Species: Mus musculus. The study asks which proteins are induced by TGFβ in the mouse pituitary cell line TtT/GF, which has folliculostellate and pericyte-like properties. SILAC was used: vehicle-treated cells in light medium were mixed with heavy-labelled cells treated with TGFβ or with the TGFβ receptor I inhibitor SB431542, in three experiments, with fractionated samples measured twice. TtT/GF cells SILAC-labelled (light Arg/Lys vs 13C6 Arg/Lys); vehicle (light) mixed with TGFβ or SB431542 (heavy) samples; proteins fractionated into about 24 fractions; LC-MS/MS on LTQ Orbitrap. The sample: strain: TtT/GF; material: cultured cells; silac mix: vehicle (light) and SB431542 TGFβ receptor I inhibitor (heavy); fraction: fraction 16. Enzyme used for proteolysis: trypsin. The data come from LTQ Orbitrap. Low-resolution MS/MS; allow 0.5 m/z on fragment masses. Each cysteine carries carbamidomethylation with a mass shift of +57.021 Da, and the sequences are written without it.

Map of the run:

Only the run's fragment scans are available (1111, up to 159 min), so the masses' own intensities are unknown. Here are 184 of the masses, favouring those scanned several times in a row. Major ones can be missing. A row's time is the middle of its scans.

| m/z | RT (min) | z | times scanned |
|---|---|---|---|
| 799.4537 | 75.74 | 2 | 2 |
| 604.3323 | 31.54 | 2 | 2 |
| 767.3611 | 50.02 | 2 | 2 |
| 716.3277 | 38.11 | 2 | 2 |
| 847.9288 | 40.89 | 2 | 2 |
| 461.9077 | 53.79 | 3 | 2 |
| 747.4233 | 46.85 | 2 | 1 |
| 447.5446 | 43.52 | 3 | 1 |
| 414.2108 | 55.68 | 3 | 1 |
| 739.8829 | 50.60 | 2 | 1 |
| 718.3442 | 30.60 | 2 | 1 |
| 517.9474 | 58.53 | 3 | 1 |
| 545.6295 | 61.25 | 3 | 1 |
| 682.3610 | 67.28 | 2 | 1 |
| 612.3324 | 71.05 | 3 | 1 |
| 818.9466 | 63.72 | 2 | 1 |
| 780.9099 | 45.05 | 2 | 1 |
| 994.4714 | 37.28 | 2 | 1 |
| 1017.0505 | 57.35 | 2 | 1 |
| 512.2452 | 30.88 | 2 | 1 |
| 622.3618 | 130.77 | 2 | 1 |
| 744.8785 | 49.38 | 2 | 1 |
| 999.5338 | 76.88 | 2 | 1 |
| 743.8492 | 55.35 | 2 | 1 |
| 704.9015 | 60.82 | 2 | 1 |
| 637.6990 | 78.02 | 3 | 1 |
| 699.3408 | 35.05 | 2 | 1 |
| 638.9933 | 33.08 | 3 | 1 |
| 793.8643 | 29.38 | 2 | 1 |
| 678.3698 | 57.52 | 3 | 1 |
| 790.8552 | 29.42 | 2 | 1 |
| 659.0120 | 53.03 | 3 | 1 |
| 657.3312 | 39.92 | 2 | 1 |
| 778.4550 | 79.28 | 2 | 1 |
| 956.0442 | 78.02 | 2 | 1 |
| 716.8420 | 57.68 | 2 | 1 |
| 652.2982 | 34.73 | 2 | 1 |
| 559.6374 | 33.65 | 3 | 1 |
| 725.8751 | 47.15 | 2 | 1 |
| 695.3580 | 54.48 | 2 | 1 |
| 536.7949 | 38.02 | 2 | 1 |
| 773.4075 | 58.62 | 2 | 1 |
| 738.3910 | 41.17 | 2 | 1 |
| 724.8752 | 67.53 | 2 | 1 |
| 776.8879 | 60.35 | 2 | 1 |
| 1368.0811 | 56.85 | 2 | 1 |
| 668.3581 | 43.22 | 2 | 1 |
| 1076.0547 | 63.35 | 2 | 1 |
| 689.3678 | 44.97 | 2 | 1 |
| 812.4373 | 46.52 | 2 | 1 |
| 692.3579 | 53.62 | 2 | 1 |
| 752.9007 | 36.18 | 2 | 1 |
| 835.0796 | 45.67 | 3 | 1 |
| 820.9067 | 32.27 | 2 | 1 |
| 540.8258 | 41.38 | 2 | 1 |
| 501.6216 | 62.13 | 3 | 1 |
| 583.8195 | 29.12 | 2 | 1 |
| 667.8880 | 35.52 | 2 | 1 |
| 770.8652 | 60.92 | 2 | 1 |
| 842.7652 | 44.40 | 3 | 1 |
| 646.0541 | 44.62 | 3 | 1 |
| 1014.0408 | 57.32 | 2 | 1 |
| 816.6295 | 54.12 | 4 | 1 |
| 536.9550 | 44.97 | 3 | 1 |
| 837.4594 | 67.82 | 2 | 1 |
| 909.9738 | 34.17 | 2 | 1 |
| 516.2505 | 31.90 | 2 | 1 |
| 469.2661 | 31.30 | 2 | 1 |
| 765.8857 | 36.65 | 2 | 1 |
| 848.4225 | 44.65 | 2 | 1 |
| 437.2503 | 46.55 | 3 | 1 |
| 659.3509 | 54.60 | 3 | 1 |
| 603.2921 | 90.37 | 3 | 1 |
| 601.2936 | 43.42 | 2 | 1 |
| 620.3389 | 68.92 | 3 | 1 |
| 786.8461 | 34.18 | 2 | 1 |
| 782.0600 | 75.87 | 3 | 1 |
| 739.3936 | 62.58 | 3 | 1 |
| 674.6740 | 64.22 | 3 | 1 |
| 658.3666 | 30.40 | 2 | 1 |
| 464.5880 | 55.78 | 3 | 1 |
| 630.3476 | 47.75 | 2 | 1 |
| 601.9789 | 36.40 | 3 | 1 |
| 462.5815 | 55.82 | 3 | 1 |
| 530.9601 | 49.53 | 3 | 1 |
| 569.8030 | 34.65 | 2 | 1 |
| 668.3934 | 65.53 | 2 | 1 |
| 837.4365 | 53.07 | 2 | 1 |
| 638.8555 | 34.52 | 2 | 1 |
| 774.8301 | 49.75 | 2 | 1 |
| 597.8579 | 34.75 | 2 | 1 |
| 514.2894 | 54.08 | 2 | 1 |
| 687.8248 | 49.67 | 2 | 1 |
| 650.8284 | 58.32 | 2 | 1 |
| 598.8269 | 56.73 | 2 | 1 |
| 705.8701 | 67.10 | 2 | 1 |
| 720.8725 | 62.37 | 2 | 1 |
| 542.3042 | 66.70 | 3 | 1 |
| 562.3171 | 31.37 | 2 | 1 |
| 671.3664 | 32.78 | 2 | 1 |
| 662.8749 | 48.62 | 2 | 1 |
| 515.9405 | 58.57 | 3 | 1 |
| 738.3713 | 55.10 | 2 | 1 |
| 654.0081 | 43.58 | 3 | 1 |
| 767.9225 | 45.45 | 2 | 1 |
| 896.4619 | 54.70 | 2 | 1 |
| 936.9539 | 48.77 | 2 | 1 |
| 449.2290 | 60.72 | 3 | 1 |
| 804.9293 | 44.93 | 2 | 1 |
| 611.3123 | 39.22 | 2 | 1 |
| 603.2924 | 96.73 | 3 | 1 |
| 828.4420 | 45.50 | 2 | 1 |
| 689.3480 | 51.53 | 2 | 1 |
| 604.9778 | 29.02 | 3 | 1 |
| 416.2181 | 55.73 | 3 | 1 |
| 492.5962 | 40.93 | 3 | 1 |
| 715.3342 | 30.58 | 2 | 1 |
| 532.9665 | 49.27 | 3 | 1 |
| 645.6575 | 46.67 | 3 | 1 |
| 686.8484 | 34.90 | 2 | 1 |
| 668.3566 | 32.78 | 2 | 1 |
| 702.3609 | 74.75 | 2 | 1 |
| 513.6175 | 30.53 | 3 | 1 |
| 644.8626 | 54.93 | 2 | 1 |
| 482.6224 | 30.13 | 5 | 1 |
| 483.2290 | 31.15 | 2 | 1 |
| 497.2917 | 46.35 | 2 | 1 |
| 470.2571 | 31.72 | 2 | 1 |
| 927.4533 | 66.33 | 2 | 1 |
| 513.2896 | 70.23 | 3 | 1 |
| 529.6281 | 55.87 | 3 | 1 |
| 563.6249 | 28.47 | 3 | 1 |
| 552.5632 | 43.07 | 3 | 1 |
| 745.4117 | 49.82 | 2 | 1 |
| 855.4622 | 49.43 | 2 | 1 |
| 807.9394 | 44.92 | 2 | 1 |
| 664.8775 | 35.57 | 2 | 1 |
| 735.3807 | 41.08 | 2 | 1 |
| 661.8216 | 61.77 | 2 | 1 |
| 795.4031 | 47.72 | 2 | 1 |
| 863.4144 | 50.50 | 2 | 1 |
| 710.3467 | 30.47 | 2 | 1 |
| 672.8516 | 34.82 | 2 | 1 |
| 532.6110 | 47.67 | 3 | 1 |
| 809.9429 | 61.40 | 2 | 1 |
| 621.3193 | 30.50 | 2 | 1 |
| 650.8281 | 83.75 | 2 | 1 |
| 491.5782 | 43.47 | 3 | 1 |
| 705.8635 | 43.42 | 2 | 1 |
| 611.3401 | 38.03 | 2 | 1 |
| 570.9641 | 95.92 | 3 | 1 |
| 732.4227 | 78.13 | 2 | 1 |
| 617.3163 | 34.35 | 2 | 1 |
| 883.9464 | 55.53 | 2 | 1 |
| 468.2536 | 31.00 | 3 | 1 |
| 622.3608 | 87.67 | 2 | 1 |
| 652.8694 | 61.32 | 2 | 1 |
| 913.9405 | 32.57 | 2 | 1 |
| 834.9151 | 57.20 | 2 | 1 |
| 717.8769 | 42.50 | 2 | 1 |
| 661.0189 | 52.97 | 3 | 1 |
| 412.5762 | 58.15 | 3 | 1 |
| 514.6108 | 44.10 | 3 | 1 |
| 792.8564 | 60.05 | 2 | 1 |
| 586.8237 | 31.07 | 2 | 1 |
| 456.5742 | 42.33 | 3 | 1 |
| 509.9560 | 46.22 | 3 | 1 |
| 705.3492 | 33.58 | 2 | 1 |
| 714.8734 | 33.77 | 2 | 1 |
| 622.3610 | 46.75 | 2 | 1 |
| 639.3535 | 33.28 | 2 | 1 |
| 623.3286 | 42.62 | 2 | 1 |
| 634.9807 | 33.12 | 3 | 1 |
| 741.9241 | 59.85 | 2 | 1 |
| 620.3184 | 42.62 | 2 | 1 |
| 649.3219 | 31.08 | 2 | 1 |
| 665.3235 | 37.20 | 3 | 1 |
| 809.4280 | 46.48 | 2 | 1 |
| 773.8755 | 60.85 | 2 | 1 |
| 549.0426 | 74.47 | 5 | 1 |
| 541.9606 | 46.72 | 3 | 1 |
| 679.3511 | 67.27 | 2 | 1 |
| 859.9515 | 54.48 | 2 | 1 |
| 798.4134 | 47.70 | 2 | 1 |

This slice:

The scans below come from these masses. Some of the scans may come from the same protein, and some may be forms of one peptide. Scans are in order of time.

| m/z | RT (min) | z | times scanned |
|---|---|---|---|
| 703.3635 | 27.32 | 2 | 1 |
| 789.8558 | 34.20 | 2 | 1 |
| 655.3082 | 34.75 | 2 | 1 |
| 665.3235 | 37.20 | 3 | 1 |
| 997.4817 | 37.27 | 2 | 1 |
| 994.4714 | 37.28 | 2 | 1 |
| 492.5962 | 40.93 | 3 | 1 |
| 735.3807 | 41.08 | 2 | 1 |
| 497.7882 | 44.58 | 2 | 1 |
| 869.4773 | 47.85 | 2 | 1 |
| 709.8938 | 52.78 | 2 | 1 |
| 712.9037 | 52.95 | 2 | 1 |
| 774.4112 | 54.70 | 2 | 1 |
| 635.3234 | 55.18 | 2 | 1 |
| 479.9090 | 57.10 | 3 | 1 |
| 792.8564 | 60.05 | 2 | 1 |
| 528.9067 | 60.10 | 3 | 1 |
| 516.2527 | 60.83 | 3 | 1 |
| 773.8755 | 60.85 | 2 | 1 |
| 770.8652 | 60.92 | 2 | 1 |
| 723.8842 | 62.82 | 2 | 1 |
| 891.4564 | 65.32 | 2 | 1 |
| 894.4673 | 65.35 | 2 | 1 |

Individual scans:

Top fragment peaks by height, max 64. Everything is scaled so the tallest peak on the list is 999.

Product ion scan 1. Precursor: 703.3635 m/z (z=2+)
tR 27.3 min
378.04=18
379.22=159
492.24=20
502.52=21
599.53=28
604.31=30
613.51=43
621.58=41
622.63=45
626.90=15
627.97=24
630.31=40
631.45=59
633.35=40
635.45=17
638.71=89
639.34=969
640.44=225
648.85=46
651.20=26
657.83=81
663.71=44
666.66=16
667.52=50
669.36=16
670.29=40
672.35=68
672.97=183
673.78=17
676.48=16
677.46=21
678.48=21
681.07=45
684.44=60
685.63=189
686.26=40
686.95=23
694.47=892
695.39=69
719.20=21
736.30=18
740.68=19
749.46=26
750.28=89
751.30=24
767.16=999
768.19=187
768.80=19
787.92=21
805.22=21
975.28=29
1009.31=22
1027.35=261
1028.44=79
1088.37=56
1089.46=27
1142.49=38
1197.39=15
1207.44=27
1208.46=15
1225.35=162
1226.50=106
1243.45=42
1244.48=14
Peptide candidates:
1) R[+6.0201]TDLCDHALHR[+6.0201] 99%
From: Protein canopy homolog 2 (Cnpy2, Q9QXT0)
Peaks accounted for: b6 = 767.16, y5 = 639.34, prec-H2O^2 = 694.47, y8 = 1027.35, y5 isotope = 640.44, b6 isotope = 768.19, b10 = 1225.35, b3 = 379.22, b10 isotope = 1226.50, b6-NH3 = 750.28, y8 isotope = 1028.44, b9 = 1088.37, y10 = 1243.45, y9 = 1142.49, b8 = 975.28, b10-H2O = 1207.44, b9 isotope = 1089.46, b6-NH3 isotope = 751.30, y8-H2O = 1009.31, b4 = 492.24, y10 isotope = 1244.48

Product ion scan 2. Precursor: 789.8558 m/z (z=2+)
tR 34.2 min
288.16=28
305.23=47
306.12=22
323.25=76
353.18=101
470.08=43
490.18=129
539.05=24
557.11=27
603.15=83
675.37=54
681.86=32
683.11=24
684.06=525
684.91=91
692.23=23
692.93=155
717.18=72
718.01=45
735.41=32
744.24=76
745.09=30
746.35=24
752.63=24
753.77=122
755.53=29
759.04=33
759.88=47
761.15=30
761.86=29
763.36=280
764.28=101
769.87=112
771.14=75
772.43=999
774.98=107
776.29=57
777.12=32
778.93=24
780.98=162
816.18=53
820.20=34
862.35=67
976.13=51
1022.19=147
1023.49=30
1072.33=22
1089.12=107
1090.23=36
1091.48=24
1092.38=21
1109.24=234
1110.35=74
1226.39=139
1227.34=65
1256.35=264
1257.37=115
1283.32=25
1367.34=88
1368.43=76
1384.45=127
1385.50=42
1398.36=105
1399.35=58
Peptide candidates:
1) GHQFSCVCLHGDR[+6.0201] 99%
From: ATP-dependent RNA helicase DDX1 (Ddx1, Q91VR5)
Peaks accounted for: y11-H2O^2 = 684.06, y6 = 763.36, y10 = 1256.35, y9 = 1109.24, prec-H2O^2 = 780.98, y11^2 = 692.93, y8 = 1022.19, b10 = 1226.39, y4 = 490.18, y11 = 1384.45, y10 isotope = 1257.37, b9 = 1089.12, b12 = 1398.36, y3 = 353.18, y6 isotope = 764.28, y11-NH3 = 1367.34, y5 = 603.15, y11-NH3 isotope = 1368.43, y9 isotope = 1110.35, b6 = 717.18, y7 = 862.35, b10 isotope = 1227.34, b12 isotope = 1399.35, b7 = 816.18, b8 = 976.13, b4 = 470.08, y11 isotope = 1385.50, b9 isotope = 1090.23, y12^2 = 761.15, b5 = 557.11, b11 = 1283.32, b5-H2O = 539.05, b9-NH3 = 1072.33

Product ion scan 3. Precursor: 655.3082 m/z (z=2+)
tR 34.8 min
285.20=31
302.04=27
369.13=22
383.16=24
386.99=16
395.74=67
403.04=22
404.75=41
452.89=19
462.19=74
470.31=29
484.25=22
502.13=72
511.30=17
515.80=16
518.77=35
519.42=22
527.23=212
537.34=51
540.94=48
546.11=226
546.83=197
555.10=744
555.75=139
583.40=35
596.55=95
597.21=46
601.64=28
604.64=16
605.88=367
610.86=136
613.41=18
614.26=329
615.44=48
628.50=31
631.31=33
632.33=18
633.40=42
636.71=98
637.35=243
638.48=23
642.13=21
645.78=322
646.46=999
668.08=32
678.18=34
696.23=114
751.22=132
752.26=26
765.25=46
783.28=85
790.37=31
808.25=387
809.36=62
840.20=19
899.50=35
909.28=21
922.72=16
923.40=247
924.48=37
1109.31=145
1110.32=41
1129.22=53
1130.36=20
Peptide candidates:
1) VTWDGHSGSMAR[+6.0201] 99%
From: Splicing factor 3A subunit 1 (Sf3a1, Q8K4Z5)
Peaks accounted for: prec-H2O^2 = 646.46, y10^2 = 555.10, y8 = 808.25, y11^2 = 605.88, y6 = 614.26, y9 = 923.40, y10-H2O^2 = 546.11, y5 = 527.23, y10 = 1109.31, y7 = 751.22, b6 = 696.23, b7 = 783.28, y9^2 = 462.19, b4 = 502.13, y8 isotope = 809.36, y6 isotope = 615.44, b7-H2O = 765.25, y10 isotope = 1110.32, y8^2 = 404.75, y9 isotope = 924.48, b6-H2O = 678.18, y8-H2O = 790.37, y4 = 470.31, y7 isotope = 752.26, y3 = 383.16, b3-H2O = 369.13, b4-H2O = 484.25, b9-H2O = 909.28, b8 = 840.20

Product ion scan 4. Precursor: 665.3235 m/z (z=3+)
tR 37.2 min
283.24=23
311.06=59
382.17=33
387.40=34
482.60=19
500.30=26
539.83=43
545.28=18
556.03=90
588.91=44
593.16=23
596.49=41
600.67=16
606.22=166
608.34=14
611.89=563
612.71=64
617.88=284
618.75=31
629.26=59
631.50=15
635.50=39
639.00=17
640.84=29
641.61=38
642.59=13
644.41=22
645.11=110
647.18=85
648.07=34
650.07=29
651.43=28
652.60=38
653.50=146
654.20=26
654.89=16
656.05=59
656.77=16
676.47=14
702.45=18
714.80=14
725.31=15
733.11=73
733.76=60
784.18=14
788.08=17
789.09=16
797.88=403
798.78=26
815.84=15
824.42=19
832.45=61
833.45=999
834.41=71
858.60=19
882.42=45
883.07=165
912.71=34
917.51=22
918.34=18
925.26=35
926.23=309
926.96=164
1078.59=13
Peptide candidates:
1) AASVAENCINYQQGTPHK[+6.0201] 99%
From: Latexin (Lxn, P70202)
Peaks accounted for: y14^2 = 833.45, y13^2 = 797.88, y16^2 = 926.23, y16^3 = 617.88, y15^2 = 883.07, y14^3 = 556.03, y9^2 = 539.83, y10^2 = 596.49, y3 = 387.40, b5-H2O = 382.17

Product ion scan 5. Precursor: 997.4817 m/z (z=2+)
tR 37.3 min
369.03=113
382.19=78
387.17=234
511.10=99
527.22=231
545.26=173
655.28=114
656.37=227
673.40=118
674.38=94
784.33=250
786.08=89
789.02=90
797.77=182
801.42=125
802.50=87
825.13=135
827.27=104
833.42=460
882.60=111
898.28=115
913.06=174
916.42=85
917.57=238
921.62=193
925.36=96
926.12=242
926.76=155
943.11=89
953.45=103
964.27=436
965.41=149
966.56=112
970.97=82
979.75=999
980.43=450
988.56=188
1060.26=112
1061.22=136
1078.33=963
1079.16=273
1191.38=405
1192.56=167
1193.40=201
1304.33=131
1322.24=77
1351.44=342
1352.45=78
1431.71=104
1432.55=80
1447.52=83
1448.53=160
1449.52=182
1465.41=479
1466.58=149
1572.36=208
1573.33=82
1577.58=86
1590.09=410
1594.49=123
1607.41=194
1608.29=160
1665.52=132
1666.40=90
Same neutral mass as scan 4, at another charge and at about the same time. Shared peaks include scan 4's y3, y13^2 and y14^2.
Peptide candidates:
1) AASVAENCINYQQGTPHK[+6.0201] 99%
From: Latexin (Lxn, P70202)
Peaks accounted for: y9 = 1078.33, y12 = 1465.41, y14^2 = 833.42, y8 = 964.27, y10 = 1191.38, y11 = 1351.44, y9 isotope = 1079.16, y3 = 387.17, b11 = 1193.40, b15 = 1607.41, prec-H2O^2 = 988.56, b13 = 1449.52, y13^2 = 797.77, y5 = 545.26, y10 isotope = 1192.56, b15 isotope = 1608.29, y12-NH3 = 1448.53, y8 isotope = 965.41, y12 isotope = 1466.58, y14 = 1665.52, b12-NH3 = 1304.33, y7 = 801.42, y13 = 1594.49, y6 = 673.40, b9-H2O = 898.28, y3-H2O = 369.03, y9-H2O = 1060.26, b6-H2O = 511.10, y14 isotope = 1666.40, b8-NH3 = 786.08, y13-NH3 = 1577.58, b9 = 916.42, y12-H2O = 1447.52, y11 isotope = 1352.45, b5-H2O = 382.19

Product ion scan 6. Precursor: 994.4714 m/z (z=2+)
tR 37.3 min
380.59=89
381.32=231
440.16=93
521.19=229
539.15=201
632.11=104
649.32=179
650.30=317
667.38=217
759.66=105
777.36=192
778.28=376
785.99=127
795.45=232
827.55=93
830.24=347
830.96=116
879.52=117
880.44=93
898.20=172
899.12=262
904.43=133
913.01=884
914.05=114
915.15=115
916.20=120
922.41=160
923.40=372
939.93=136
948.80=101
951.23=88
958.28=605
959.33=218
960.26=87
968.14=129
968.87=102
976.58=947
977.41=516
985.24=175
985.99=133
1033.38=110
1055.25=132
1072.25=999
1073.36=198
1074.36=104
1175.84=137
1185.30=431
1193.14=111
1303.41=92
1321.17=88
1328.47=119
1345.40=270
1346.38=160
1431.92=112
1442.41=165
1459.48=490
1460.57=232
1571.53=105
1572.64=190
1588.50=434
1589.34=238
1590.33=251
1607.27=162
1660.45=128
Compared with scan 5, the neutral mass is about 6.02 Da lighter. Shared peaks include scan 5's b9. Moved by the same mass: that scan's y5 to 539.15, y6 to 667.38, y8 to 958.28, y9 to 1072.25, y10 to 1185.30.
Peptide candidates:
1) AASVAENCINYQQGTPHK 99%
From: Latexin (Lxn, P70202)
Peaks accounted for: y9 = 1072.25, y8 = 958.28, y12 = 1459.48, y13 = 1588.50, y10 = 1185.30, y7-NH3 = 778.28, y16^2 = 923.40, y14^2 = 830.24, y11 = 1345.40, b9-NH3 = 899.12, y13 isotope = 1589.34, y12 isotope = 1460.57, y5-H2O = 521.19, y8 isotope = 959.33, y6 = 667.38, y5 = 539.15, y9 isotope = 1073.36, prec-H2O^2 = 985.24, b9-H2O = 898.20, y12-NH3 = 1442.41, y11 isotope = 1346.38, y9-NH3 = 1055.25, b9 = 916.20, y11-NH3 = 1328.47, y13-NH3 = 1571.53, b12-H2O = 1303.41

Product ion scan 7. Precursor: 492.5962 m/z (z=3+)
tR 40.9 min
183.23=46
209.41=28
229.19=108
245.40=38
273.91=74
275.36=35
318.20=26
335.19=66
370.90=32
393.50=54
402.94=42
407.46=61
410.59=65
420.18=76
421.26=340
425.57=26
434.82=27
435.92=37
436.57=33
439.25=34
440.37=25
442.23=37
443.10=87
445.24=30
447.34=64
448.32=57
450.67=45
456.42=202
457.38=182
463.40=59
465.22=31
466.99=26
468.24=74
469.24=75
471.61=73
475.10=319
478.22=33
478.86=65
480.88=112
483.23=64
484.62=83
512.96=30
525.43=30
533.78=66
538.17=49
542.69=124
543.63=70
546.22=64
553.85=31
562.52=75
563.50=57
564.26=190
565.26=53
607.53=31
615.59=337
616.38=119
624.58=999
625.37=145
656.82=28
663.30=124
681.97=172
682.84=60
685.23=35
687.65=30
Peptide candidates:
1) LDYGQHVVAGTPGR[+6.0201] 99%
From: Eukaryotic initiation factor 4A-III (Eif4a3, Q91VC3)
Peaks accounted for: y12^2 = 624.58, a4 = 421.26, y12-H2O^2 = 615.59, y6 = 564.26, y13^2 = 681.97, y7 = 663.30, y11^2 = 542.69, b2 = 229.19, y3 = 335.19, y6 isotope = 565.26

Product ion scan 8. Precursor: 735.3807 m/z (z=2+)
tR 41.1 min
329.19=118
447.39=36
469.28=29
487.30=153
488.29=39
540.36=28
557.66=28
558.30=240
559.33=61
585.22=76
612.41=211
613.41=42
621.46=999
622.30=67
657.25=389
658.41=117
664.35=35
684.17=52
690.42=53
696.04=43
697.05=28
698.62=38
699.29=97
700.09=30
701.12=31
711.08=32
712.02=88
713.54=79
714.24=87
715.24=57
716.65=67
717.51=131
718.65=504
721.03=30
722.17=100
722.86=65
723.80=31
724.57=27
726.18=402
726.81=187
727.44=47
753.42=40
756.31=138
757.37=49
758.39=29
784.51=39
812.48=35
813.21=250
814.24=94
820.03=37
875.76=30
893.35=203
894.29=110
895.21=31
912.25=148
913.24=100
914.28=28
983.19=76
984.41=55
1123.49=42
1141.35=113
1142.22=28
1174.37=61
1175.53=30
Against scan 7, the neutral mass is about 6.02 Da lighter. Moved by the same mass, divided by the ion's charge: that scan's y6 to 558.30, y7 to 657.25, y12^2 to 621.46.
Peptide candidates:
1) LDYGQHVVAGTPGR 99%
From: Eukaryotic initiation factor 4A-III (Eif4a3, Q91VC3)
Peaks accounted for: y12^2 = 621.46, prec-H2O^2 = 726.18, y7 = 657.25, b7 = 813.21, y6 = 558.30, y12-H2O^2 = 612.41, y9 = 893.35, y5 = 487.30, b8 = 912.25, y8 = 756.31, y3 or y7^2 = 329.19, y7 isotope = 658.41, b11 = 1141.35, b8 isotope = 913.24, b7 isotope = 814.24, b6 = 714.24, y8 isotope = 757.37, b11-H2O = 1123.49, y5 isotope = 488.29, b11 isotope = 1142.22

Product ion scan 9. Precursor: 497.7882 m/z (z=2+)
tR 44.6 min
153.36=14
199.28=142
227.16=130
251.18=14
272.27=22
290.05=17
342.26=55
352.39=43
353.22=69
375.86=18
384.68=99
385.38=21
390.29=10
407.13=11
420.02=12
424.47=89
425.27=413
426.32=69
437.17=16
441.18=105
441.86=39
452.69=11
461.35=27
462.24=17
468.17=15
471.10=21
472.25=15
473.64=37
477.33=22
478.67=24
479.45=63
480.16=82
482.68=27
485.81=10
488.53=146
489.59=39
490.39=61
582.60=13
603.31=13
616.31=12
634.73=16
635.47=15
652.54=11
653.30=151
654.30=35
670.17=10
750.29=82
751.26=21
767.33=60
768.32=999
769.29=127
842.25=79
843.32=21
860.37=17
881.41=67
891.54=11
Peptide candidates:
1) LLDYSLHK[+6.0201] 99%
From: Protein canopy homolog 3 (Cnpy3, Q9DAU1)
Peaks accounted for: y6 = 768.32, y5 = 653.30, prec-H2O^2 = 488.53, b2 = 227.16, y6 isotope = 769.29, y7^2 = 441.18, y6^2 = 384.68, y6-H2O = 750.29, b7 = 842.25, y7 = 881.41, y4 = 490.39, b3 = 342.26, y5 isotope = 654.30, b7 isotope = 843.32

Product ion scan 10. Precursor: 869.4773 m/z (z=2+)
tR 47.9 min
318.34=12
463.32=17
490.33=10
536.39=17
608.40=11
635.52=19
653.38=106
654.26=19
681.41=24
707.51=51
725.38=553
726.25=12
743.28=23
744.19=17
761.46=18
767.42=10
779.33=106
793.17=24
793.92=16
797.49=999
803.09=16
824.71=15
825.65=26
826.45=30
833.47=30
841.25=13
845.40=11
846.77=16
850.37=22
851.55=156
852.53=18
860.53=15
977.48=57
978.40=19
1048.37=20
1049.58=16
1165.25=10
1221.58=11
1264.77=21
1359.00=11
Peptide candidates:
1) GTMIASEAPLLHHQVK[+6.0201] 99%
From: Large ribosomal subunit protein uL24m (Mrpl24, Q9CQ06)
Peaks accounted for: y13^2 = 725.38, y8 = 977.48, b15^2 = 793.17, b8-H2O = 743.28, y11 = 1264.77, y8 isotope = 978.40

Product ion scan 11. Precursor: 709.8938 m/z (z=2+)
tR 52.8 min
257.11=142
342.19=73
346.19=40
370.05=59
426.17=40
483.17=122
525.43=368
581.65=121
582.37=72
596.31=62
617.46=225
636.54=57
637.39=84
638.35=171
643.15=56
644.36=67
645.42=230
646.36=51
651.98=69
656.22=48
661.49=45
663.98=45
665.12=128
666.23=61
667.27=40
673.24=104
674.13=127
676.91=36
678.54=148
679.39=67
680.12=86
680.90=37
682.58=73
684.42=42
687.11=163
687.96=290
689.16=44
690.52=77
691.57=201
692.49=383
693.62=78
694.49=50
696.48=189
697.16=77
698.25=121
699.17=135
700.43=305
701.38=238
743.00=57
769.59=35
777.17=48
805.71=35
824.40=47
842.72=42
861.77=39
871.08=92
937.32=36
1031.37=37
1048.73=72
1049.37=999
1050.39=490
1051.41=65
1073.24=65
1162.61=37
Peptide candidates:
1) GQALPQDLLHQAK 99%
From: Multifunctional protein CAD (Cad, B2RQC6)
Peaks accounted for: y9 = 1049.37, y9 isotope = 1050.39, y9^2 = 525.43, prec-H2O^2 = 700.43, y11^2 = 617.46, b3 = 257.11, y4 = 483.17, y10^2 = 581.65, a4 = 342.19, y5 = 596.31, b4 = 370.05, y7 = 824.40, y3 = 346.19, y10 = 1162.61

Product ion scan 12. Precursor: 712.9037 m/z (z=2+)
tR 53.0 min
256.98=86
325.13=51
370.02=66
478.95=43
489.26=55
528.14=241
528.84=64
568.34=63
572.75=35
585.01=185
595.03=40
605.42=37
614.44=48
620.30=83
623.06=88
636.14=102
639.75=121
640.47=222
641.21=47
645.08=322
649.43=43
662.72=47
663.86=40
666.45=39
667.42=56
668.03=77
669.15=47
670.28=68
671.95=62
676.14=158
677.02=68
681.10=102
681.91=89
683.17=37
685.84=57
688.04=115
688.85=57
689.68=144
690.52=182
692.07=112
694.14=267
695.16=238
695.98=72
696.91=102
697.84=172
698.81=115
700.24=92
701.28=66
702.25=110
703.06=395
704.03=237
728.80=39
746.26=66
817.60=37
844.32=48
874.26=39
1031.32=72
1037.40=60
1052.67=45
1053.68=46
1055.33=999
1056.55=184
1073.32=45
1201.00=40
Compared with scan 11, this peptide measures about 6.02 Da heavier. Recurring here: scan 11's b3 and b4. Moved by the same mass, divided by the ion's charge: that scan's y4 to 489.26, y9 to 1055.33, y10^2 to 585.01, y11^2 to 620.30.
Peptide candidates:
1) GQALPQDLLHQAK[+6.0201] 98%
From: Multifunctional protein CAD (Cad, B2RQC6)
Peaks accounted for: y9 = 1055.33, y10^2 = 585.01, b3 = 256.98, y11^2 = 620.30, b4 = 370.02, y4 = 489.26

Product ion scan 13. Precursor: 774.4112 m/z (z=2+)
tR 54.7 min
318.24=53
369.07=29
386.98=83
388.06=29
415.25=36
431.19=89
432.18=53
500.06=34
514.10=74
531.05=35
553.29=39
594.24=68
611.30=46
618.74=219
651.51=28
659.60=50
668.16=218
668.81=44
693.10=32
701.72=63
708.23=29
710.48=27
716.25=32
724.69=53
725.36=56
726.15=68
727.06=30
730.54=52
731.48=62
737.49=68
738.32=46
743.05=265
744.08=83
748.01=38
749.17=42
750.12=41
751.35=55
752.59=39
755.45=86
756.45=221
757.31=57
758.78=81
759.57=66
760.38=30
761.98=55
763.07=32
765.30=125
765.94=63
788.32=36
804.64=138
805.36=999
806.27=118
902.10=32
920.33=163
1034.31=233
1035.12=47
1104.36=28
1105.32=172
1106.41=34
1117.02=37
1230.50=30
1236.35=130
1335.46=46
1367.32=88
Peptide candidates:
1) VLVMANDPNYLHR[+6.0201] 99%
From: Serine/threonine-protein phosphatase 2A 65 kDa regulatory subunit A beta isoform (Ppp2r1b, Q7TNP2)
Peaks accounted for: y6 = 805.36, b7 = 743.05, y8 = 1034.31, y10^2 = 618.74, y11^2 = 668.16, y9 = 1105.32, y7 = 920.33, y10 = 1236.35, prec-H2O^2 = 765.30, y6 isotope = 806.27, y3 = 431.19, b12 = 1367.32, b7 isotope = 744.08, b5 = 514.10, b7-NH3 = 726.15, y4 = 594.24, y12^2 = 724.69, y8 isotope = 1035.12, y11 = 1335.46, y6-NH3 = 788.32, y9 isotope = 1106.41, b11 = 1230.50, b7-NH3 isotope = 727.06, y5 = 708.23

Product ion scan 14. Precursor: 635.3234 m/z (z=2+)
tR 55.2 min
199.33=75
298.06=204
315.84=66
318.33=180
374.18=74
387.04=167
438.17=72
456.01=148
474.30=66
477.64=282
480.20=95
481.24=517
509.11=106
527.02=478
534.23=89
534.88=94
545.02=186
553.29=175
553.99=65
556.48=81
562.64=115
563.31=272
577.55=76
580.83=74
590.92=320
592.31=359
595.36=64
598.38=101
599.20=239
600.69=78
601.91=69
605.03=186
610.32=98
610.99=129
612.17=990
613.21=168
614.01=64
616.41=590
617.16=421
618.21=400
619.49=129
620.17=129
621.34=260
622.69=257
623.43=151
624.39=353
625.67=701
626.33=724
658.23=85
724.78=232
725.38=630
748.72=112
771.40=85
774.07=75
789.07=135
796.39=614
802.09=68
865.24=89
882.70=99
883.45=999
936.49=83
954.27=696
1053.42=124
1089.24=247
Peptide candidates:
1) DTVASALMYHR[+6.0201] 99%
From: Kelch-like protein 22 (Klhl22, Q99JN2)
Peaks accounted for: y7 = 883.45, y4 = 612.17, prec-H2O^2 = 626.33, y8 = 954.27, y5 = 725.38, y6 = 796.39, y3 = 481.24, y8^2 = 477.64, b10 = 1089.24, b3-H2O = 298.06, y2 = 318.33, y4 isotope = 613.21, b4 = 387.04, b5-H2O = 456.01, y9 = 1053.42, b8-H2O = 771.40, b7 = 658.23, y8-H2O = 936.49, b3 = 315.84, b5 = 474.30, y4-NH3 = 595.36

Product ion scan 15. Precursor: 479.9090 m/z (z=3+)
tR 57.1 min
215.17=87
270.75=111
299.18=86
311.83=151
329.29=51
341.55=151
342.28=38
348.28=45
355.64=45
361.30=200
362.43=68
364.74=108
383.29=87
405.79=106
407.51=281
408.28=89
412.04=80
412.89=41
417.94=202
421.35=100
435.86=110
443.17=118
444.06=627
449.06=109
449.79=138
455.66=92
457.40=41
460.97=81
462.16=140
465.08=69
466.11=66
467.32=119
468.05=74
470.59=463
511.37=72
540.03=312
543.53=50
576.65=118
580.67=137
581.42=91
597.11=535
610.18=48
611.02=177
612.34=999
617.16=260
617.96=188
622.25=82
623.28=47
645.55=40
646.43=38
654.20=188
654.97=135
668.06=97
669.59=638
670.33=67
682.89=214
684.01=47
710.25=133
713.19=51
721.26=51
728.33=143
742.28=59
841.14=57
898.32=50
Peptide candidates:
1) VDAMHGVMGPYVR[+6.0201] 99%
From: Phosphoglucomutase-like protein 5 (Pgm5, Q8BZF8)
Peaks accounted for: y11^2 = 612.34, y12^2 = 669.59, y5 = 597.11, y4 = 540.03, b6 = 611.02, y6 = 728.33, b9^2 = 449.79, b7 = 710.25, y3 = 443.17, y10^2 = 576.65, y4^2 = 270.75, y6^2 = 364.74, b8^2 = 421.35, y5^2 = 299.18, b8-H2O^2 = 412.04, y9^2 = 511.37, b8 = 841.14, b9 = 898.32

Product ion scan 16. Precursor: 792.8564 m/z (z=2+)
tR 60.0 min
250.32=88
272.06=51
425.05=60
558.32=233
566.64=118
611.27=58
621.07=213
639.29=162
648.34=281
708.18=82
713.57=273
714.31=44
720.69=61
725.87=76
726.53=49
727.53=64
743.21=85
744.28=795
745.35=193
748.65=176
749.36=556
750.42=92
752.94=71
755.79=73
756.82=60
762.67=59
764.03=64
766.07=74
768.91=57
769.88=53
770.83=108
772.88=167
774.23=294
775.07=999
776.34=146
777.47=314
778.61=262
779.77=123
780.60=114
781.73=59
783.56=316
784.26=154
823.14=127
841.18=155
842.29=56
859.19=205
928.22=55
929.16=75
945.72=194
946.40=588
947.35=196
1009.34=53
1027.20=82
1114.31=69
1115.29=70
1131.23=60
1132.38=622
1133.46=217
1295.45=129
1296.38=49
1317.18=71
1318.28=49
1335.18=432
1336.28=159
Peptide candidates:
1) GTMYWSDWGNHPK[+6.0201] 99%
From: Prolow-density lipoprotein receptor-related protein 1 (Lrp1, Q91ZX7)
Peaks accounted for: y6 = 744.28, y9 = 1132.38, y8 = 946.40, b11 = 1335.18, prec-H2O^2 = 783.56, y10^2 = 648.34, y11^2 = 713.57, y5 = 558.32, y9 isotope = 1133.46, b5-H2O = 621.07, y7 = 859.19, y8 isotope = 947.35, y6 isotope = 745.35, b5 = 639.29, b11 isotope = 1336.28, b7 = 841.18, y10 = 1295.45, b7-H2O = 823.14, y9^2 = 566.64, y2 = 250.32, b6-H2O = 708.18, b8 = 1027.20, y8-NH3 = 929.16, y9-NH3 = 1115.29, y9-H2O = 1114.31, a4 = 425.05, a5 = 611.27, y8-H2O = 928.22, b8-H2O = 1009.34, b3-H2O = 272.06, y10 isotope = 1296.38

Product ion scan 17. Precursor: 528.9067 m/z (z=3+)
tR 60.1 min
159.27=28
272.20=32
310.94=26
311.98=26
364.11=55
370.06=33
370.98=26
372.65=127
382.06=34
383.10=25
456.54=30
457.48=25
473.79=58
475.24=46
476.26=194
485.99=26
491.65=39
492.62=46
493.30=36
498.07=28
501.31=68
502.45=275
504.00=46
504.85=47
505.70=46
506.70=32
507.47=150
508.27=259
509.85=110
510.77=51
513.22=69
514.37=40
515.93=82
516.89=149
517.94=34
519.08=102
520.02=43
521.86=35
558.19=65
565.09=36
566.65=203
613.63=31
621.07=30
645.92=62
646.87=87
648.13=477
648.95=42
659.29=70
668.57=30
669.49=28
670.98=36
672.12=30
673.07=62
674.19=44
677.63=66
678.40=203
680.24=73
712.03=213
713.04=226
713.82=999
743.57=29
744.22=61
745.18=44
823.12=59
Same neutral mass as scan 16, at another charge and at about the same time. The peaks in common include that scan's y5, y6, y9^2, y10^2 and y11^2.
Peptide candidates:
1) GTMYWSDWGNHPK[+6.0201] 99%
From: Prolow-density lipoprotein receptor-related protein 1 (Lrp1, Q91ZX7)
Peaks accounted for: y11^2 = 713.82, y10^2 = 648.13, y9^2 = 566.65, y11^3 = 476.26, y6^2 = 372.65, y12^3 = 509.85, y4 = 501.31, y5 = 558.19, y6 = 744.22

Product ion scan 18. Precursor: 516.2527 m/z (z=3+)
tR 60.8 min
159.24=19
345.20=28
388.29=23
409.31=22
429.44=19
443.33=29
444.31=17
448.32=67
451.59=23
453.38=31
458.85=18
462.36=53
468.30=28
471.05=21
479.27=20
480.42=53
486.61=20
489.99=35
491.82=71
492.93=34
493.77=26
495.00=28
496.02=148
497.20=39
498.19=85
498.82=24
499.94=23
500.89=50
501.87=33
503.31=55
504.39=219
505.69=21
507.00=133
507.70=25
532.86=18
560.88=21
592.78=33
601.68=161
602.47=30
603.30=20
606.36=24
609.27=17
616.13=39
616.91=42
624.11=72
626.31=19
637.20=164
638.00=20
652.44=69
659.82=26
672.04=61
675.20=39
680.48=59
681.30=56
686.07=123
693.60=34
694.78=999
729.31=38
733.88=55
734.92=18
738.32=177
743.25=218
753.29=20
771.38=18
Peptide candidates:
1) ASDAFHFFQSGQAK[+6.0201] 99%
From: Clustered mitochondria protein homolog (Cluh, Q5SW19)
Peaks accounted for: y12^2 = 694.78, y13^2 = 738.32, y11^2 = 637.20, y10^2 = 601.68, y5 = 496.02, y12-H2O^2 or y12-NH3^2 = 686.07, y6 = 624.11, y5 isotope = 497.20

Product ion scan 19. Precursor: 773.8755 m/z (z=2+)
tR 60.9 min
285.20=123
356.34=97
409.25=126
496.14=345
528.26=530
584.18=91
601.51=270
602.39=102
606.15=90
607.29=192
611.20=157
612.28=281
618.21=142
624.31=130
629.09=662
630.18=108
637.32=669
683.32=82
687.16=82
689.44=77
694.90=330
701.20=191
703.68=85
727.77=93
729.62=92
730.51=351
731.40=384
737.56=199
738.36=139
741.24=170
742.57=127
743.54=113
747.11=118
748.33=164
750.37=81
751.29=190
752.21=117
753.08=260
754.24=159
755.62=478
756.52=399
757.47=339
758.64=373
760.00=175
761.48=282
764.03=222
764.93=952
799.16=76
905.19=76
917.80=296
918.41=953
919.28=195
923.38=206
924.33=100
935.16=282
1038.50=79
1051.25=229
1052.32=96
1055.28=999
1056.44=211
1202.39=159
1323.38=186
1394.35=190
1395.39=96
Same neutral mass as scan 18, in a different charge state and at about the same time. Shared peaks include scan 18's y5, y6, y11^2 and y12^2.
Peptide candidates:
1) ASDAFHFFQSGQAK[+6.0201] 99%
From: Clustered mitochondria protein homolog (Cluh, Q5SW19)
Peaks accounted for: y9 = 1055.28, y8 = 918.41, prec-H2O^2 = 764.93, y11^2 = 637.32, b6 = 629.09, y9^2 = 528.26, y5 = 496.14, y12^2 = 694.90, b9 = 1051.25, y9 isotope = 1056.44, b8 = 923.38, y8 isotope = 919.28, b13 = 1394.35, b12 = 1323.38, y10 = 1202.39, b6-H2O = 611.20, y6 = 624.31, y4 = 409.25, b6 isotope = 630.18, b8 isotope = 924.33, b9 isotope = 1052.32, b13 isotope = 1395.39, y6-H2O = 606.15, y9-NH3 = 1038.50, b8-H2O = 905.19

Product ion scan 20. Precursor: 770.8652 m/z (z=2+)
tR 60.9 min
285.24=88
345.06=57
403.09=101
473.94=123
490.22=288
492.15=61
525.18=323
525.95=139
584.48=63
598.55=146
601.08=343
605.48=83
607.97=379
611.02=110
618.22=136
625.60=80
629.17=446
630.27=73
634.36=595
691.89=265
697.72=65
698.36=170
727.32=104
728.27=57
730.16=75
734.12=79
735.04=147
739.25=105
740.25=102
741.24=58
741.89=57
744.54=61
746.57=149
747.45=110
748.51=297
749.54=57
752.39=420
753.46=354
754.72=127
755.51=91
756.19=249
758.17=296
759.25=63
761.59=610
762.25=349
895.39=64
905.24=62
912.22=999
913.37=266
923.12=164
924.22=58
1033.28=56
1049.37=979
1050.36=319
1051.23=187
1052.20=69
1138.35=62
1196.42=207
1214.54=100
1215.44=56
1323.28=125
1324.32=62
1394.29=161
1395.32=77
Against scan 18, the neutral mass is about 6.02 Da lighter. Shifted by that mass, divided by the ion's charge: that scan's y5 to 490.22, y6 to 618.22, y11^2 to 634.36, y12^2 to 691.89, y13^2 to 735.04.
Peptide candidates:
1) ASDAFHFFQSGQAK 99%
From: Clustered mitochondria protein homolog (Cluh, Q5SW19)
Peaks accounted for: y8 = 912.22, y9 = 1049.37, prec-H2O^2 = 761.59, y11^2 = 634.36, b6 = 629.17, a6 or y6-NH3 = 601.08, y9^2 = 525.18, y9 isotope = 1050.36, b7-H2O = 758.17, y5 = 490.22, y8 isotope = 913.37, y12^2 = 691.89, y10 = 1196.42, b8 = 923.12, b13 = 1394.29, y13^2 = 735.04, y10^2 or b11^2 = 598.55, y6 = 618.22, b12 = 1323.28, b5-H2O = 473.94, b6-H2O = 611.02, y4 = 403.09, b13 isotope = 1395.32, b6 isotope = 630.27, b13^2 = 697.72, b7-H2O isotope = 759.25, b8-H2O = 905.24, b10 = 1138.35, b12 isotope = 1324.32, b5 = 492.15, b8 isotope = 924.22, b4 = 345.06, b9-H2O = 1033.28

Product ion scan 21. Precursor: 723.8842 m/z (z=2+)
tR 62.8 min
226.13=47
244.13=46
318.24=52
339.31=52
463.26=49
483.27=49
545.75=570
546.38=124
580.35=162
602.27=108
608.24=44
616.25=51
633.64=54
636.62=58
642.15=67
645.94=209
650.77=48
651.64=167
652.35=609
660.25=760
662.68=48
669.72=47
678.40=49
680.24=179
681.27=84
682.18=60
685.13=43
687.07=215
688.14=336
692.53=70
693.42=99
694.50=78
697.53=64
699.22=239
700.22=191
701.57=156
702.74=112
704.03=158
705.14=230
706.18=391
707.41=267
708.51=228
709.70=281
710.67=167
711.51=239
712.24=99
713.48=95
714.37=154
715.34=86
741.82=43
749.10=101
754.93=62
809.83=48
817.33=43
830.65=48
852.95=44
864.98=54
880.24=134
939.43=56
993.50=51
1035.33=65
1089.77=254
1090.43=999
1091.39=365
Peptide candidates:
1) GVSIPLMHEAMQK[+6.0201] 99%
From: GRB10-interacting GYF protein 2 (Gigyf2, Q6Y7W8)
Peaks accounted for: y9 = 1090.43, y9^2 = 545.75, y9 isotope = 1091.39, y11^2 = 645.94, b7-H2O = 680.24, y7 = 880.24, y10^2 = 602.27, b7-H2O isotope = 681.27, b10 = 1035.33, b4-H2O = 339.31, y8 = 993.50, y4 = 483.27, b3-H2O = 226.13, b3 = 244.13, b8-H2O = 817.33

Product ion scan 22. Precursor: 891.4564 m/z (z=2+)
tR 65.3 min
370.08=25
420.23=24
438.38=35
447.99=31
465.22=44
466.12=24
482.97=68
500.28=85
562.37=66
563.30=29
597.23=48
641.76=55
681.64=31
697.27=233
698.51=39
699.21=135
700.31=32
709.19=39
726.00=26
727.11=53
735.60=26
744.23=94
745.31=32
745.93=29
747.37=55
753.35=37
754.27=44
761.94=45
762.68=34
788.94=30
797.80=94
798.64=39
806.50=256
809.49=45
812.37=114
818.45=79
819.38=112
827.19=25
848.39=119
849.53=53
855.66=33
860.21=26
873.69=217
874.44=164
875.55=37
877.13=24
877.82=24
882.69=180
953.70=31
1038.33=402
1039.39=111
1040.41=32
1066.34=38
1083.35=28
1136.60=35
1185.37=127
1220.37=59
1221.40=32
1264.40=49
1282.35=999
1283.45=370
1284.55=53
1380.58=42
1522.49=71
Peptide candidates:
1) GISNQPFPELHCAALK 99%
From: 26S proteasome non-ATPase regulatory subunit 5 (Psmd5, Q8BJY1)
Peaks accounted for: y11 = 1282.35, y9 = 1038.33, y11 isotope = 1283.45, y14^2 = 806.50, y6 = 699.21, y10 = 1185.37, y7 = 812.37, y9 isotope = 1039.39, b7 = 744.23, b5 = 500.28, b14 = 1522.49, b5-NH3 = 482.97, b11 = 1220.37, y11^2 = 641.76, b7-NH3 = 727.11, y11-H2O = 1264.40, b6 = 597.23, b12 = 1380.58, b10-NH3 = 1066.34, y13^2 = 762.68, b7 isotope = 745.31, b11 isotope = 1221.40, y6 isotope = 700.31, b10 = 1083.35

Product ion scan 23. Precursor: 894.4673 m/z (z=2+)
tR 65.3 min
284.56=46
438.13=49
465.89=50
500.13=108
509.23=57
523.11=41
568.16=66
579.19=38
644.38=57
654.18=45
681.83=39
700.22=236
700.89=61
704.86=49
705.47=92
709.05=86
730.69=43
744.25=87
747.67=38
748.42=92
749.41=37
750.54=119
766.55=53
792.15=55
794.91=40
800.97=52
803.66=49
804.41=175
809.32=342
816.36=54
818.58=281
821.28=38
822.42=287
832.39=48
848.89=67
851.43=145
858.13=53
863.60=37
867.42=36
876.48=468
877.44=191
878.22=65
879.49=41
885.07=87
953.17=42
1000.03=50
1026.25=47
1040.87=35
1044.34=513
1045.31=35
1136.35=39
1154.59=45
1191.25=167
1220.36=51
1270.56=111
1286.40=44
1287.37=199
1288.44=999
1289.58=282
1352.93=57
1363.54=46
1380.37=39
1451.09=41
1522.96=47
Relative to scan 22, the neutral mass is about 6.02 Da heavier. The peaks in common include scan 22's b5, b7, b11 and b12. Shifted by that mass, divided by the ion's charge: scan 22's y6 to 705.47, y9 to 1044.34, y10 to 1191.25, y11 to 1288.44, y14^2 to 809.32.
Peptide candidates:
1) GISNQPFPELHCAALK[+6.0201] 99%
From: 26S proteasome non-ATPase regulatory subunit 5 (Psmd5, Q8BJY1)
Peaks accounted for: y11 = 1288.44, y9 = 1044.34, y14^2 = 809.32, y11 isotope = 1289.58, y7 or b15^2 = 818.58, y10 = 1191.25, y11-H2O = 1270.56, b5 = 500.13, y6 = 705.47, b7 = 744.25, prec-H2O^2 = 885.07, y12^2 = 709.05, y5 = 568.16, b11 = 1220.36, b12-NH3 = 1363.54, b9-NH3 = 953.17, b12 = 1380.37, b6-H2O = 579.19, y9 isotope = 1045.31

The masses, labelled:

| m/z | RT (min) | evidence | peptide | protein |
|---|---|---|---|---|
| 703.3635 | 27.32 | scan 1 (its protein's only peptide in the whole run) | R[+6.0201]TDLCDHALHR[+6.0201] | Cnpy2 (rests on one peptide) |
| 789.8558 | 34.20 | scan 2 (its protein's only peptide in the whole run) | GHQFSCVCLHGDR[+6.0201] | Ddx1 (rests on one peptide) |
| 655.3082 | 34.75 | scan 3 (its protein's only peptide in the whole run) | VTWDGHSGSMAR[+6.0201] | Sf3a1 (rests on one peptide) |
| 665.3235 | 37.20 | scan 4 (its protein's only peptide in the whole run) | AASVAENCINYQQGTPHK[+6.0201] | Lxn (rests on one peptide) |
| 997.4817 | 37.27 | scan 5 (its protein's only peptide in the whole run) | AASVAENCINYQQGTPHK[+6.0201] | Lxn (rests on one peptide) |
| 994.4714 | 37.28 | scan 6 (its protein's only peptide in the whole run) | AASVAENCINYQQGTPHK | Lxn (rests on one peptide) |
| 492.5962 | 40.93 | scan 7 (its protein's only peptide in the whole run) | LDYGQHVVAGTPGR[+6.0201] | Eif4a3 (rests on one peptide) |
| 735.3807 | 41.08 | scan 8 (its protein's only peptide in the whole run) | LDYGQHVVAGTPGR | Eif4a3 (rests on one peptide) |
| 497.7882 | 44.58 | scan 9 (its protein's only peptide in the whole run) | LLDYSLHK[+6.0201] | Cnpy3 (rests on one peptide) |
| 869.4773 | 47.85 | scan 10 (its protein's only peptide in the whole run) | GTMIASEAPLLHHQVK[+6.0201] | Mrpl24 (rests on one peptide) |
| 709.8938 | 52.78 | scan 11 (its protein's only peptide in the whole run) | GQALPQDLLHQAK | Cad (rests on one peptide) |
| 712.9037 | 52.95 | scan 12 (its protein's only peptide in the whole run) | GQALPQDLLHQAK[+6.0201] | Cad (rests on one peptide) |
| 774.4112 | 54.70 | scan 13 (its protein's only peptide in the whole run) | VLVMANDPNYLHR[+6.0201] | Ppp2r1b (rests on one peptide) |
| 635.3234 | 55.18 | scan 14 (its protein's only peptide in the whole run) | DTVASALMYHR[+6.0201] | Klhl22 (rests on one peptide) |
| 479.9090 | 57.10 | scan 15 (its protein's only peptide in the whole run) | VDAMHGVMGPYVR[+6.0201] | Pgm5 (rests on one peptide) |
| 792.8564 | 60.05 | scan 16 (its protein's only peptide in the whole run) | GTMYWSDWGNHPK[+6.0201] | Lrp1 (rests on one peptide) |
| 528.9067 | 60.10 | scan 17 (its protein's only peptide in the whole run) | GTMYWSDWGNHPK[+6.0201] | Lrp1 (rests on one peptide) |
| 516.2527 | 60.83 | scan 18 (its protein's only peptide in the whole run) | ASDAFHFFQSGQAK[+6.0201] | Cluh (rests on one peptide) |
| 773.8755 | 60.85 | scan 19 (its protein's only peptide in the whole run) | ASDAFHFFQSGQAK[+6.0201] | Cluh (rests on one peptide) |
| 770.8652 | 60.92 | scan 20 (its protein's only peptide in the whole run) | ASDAFHFFQSGQAK | Cluh (rests on one peptide) |
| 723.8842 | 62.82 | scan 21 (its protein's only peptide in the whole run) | GVSIPLMHEAMQK[+6.0201] | Gigyf2 (rests on one peptide) |
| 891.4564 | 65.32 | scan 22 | GISNQPFPELHCAALK | Psmd5 |
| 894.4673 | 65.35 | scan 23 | GISNQPFPELHCAALK[+6.0201] | Psmd5 |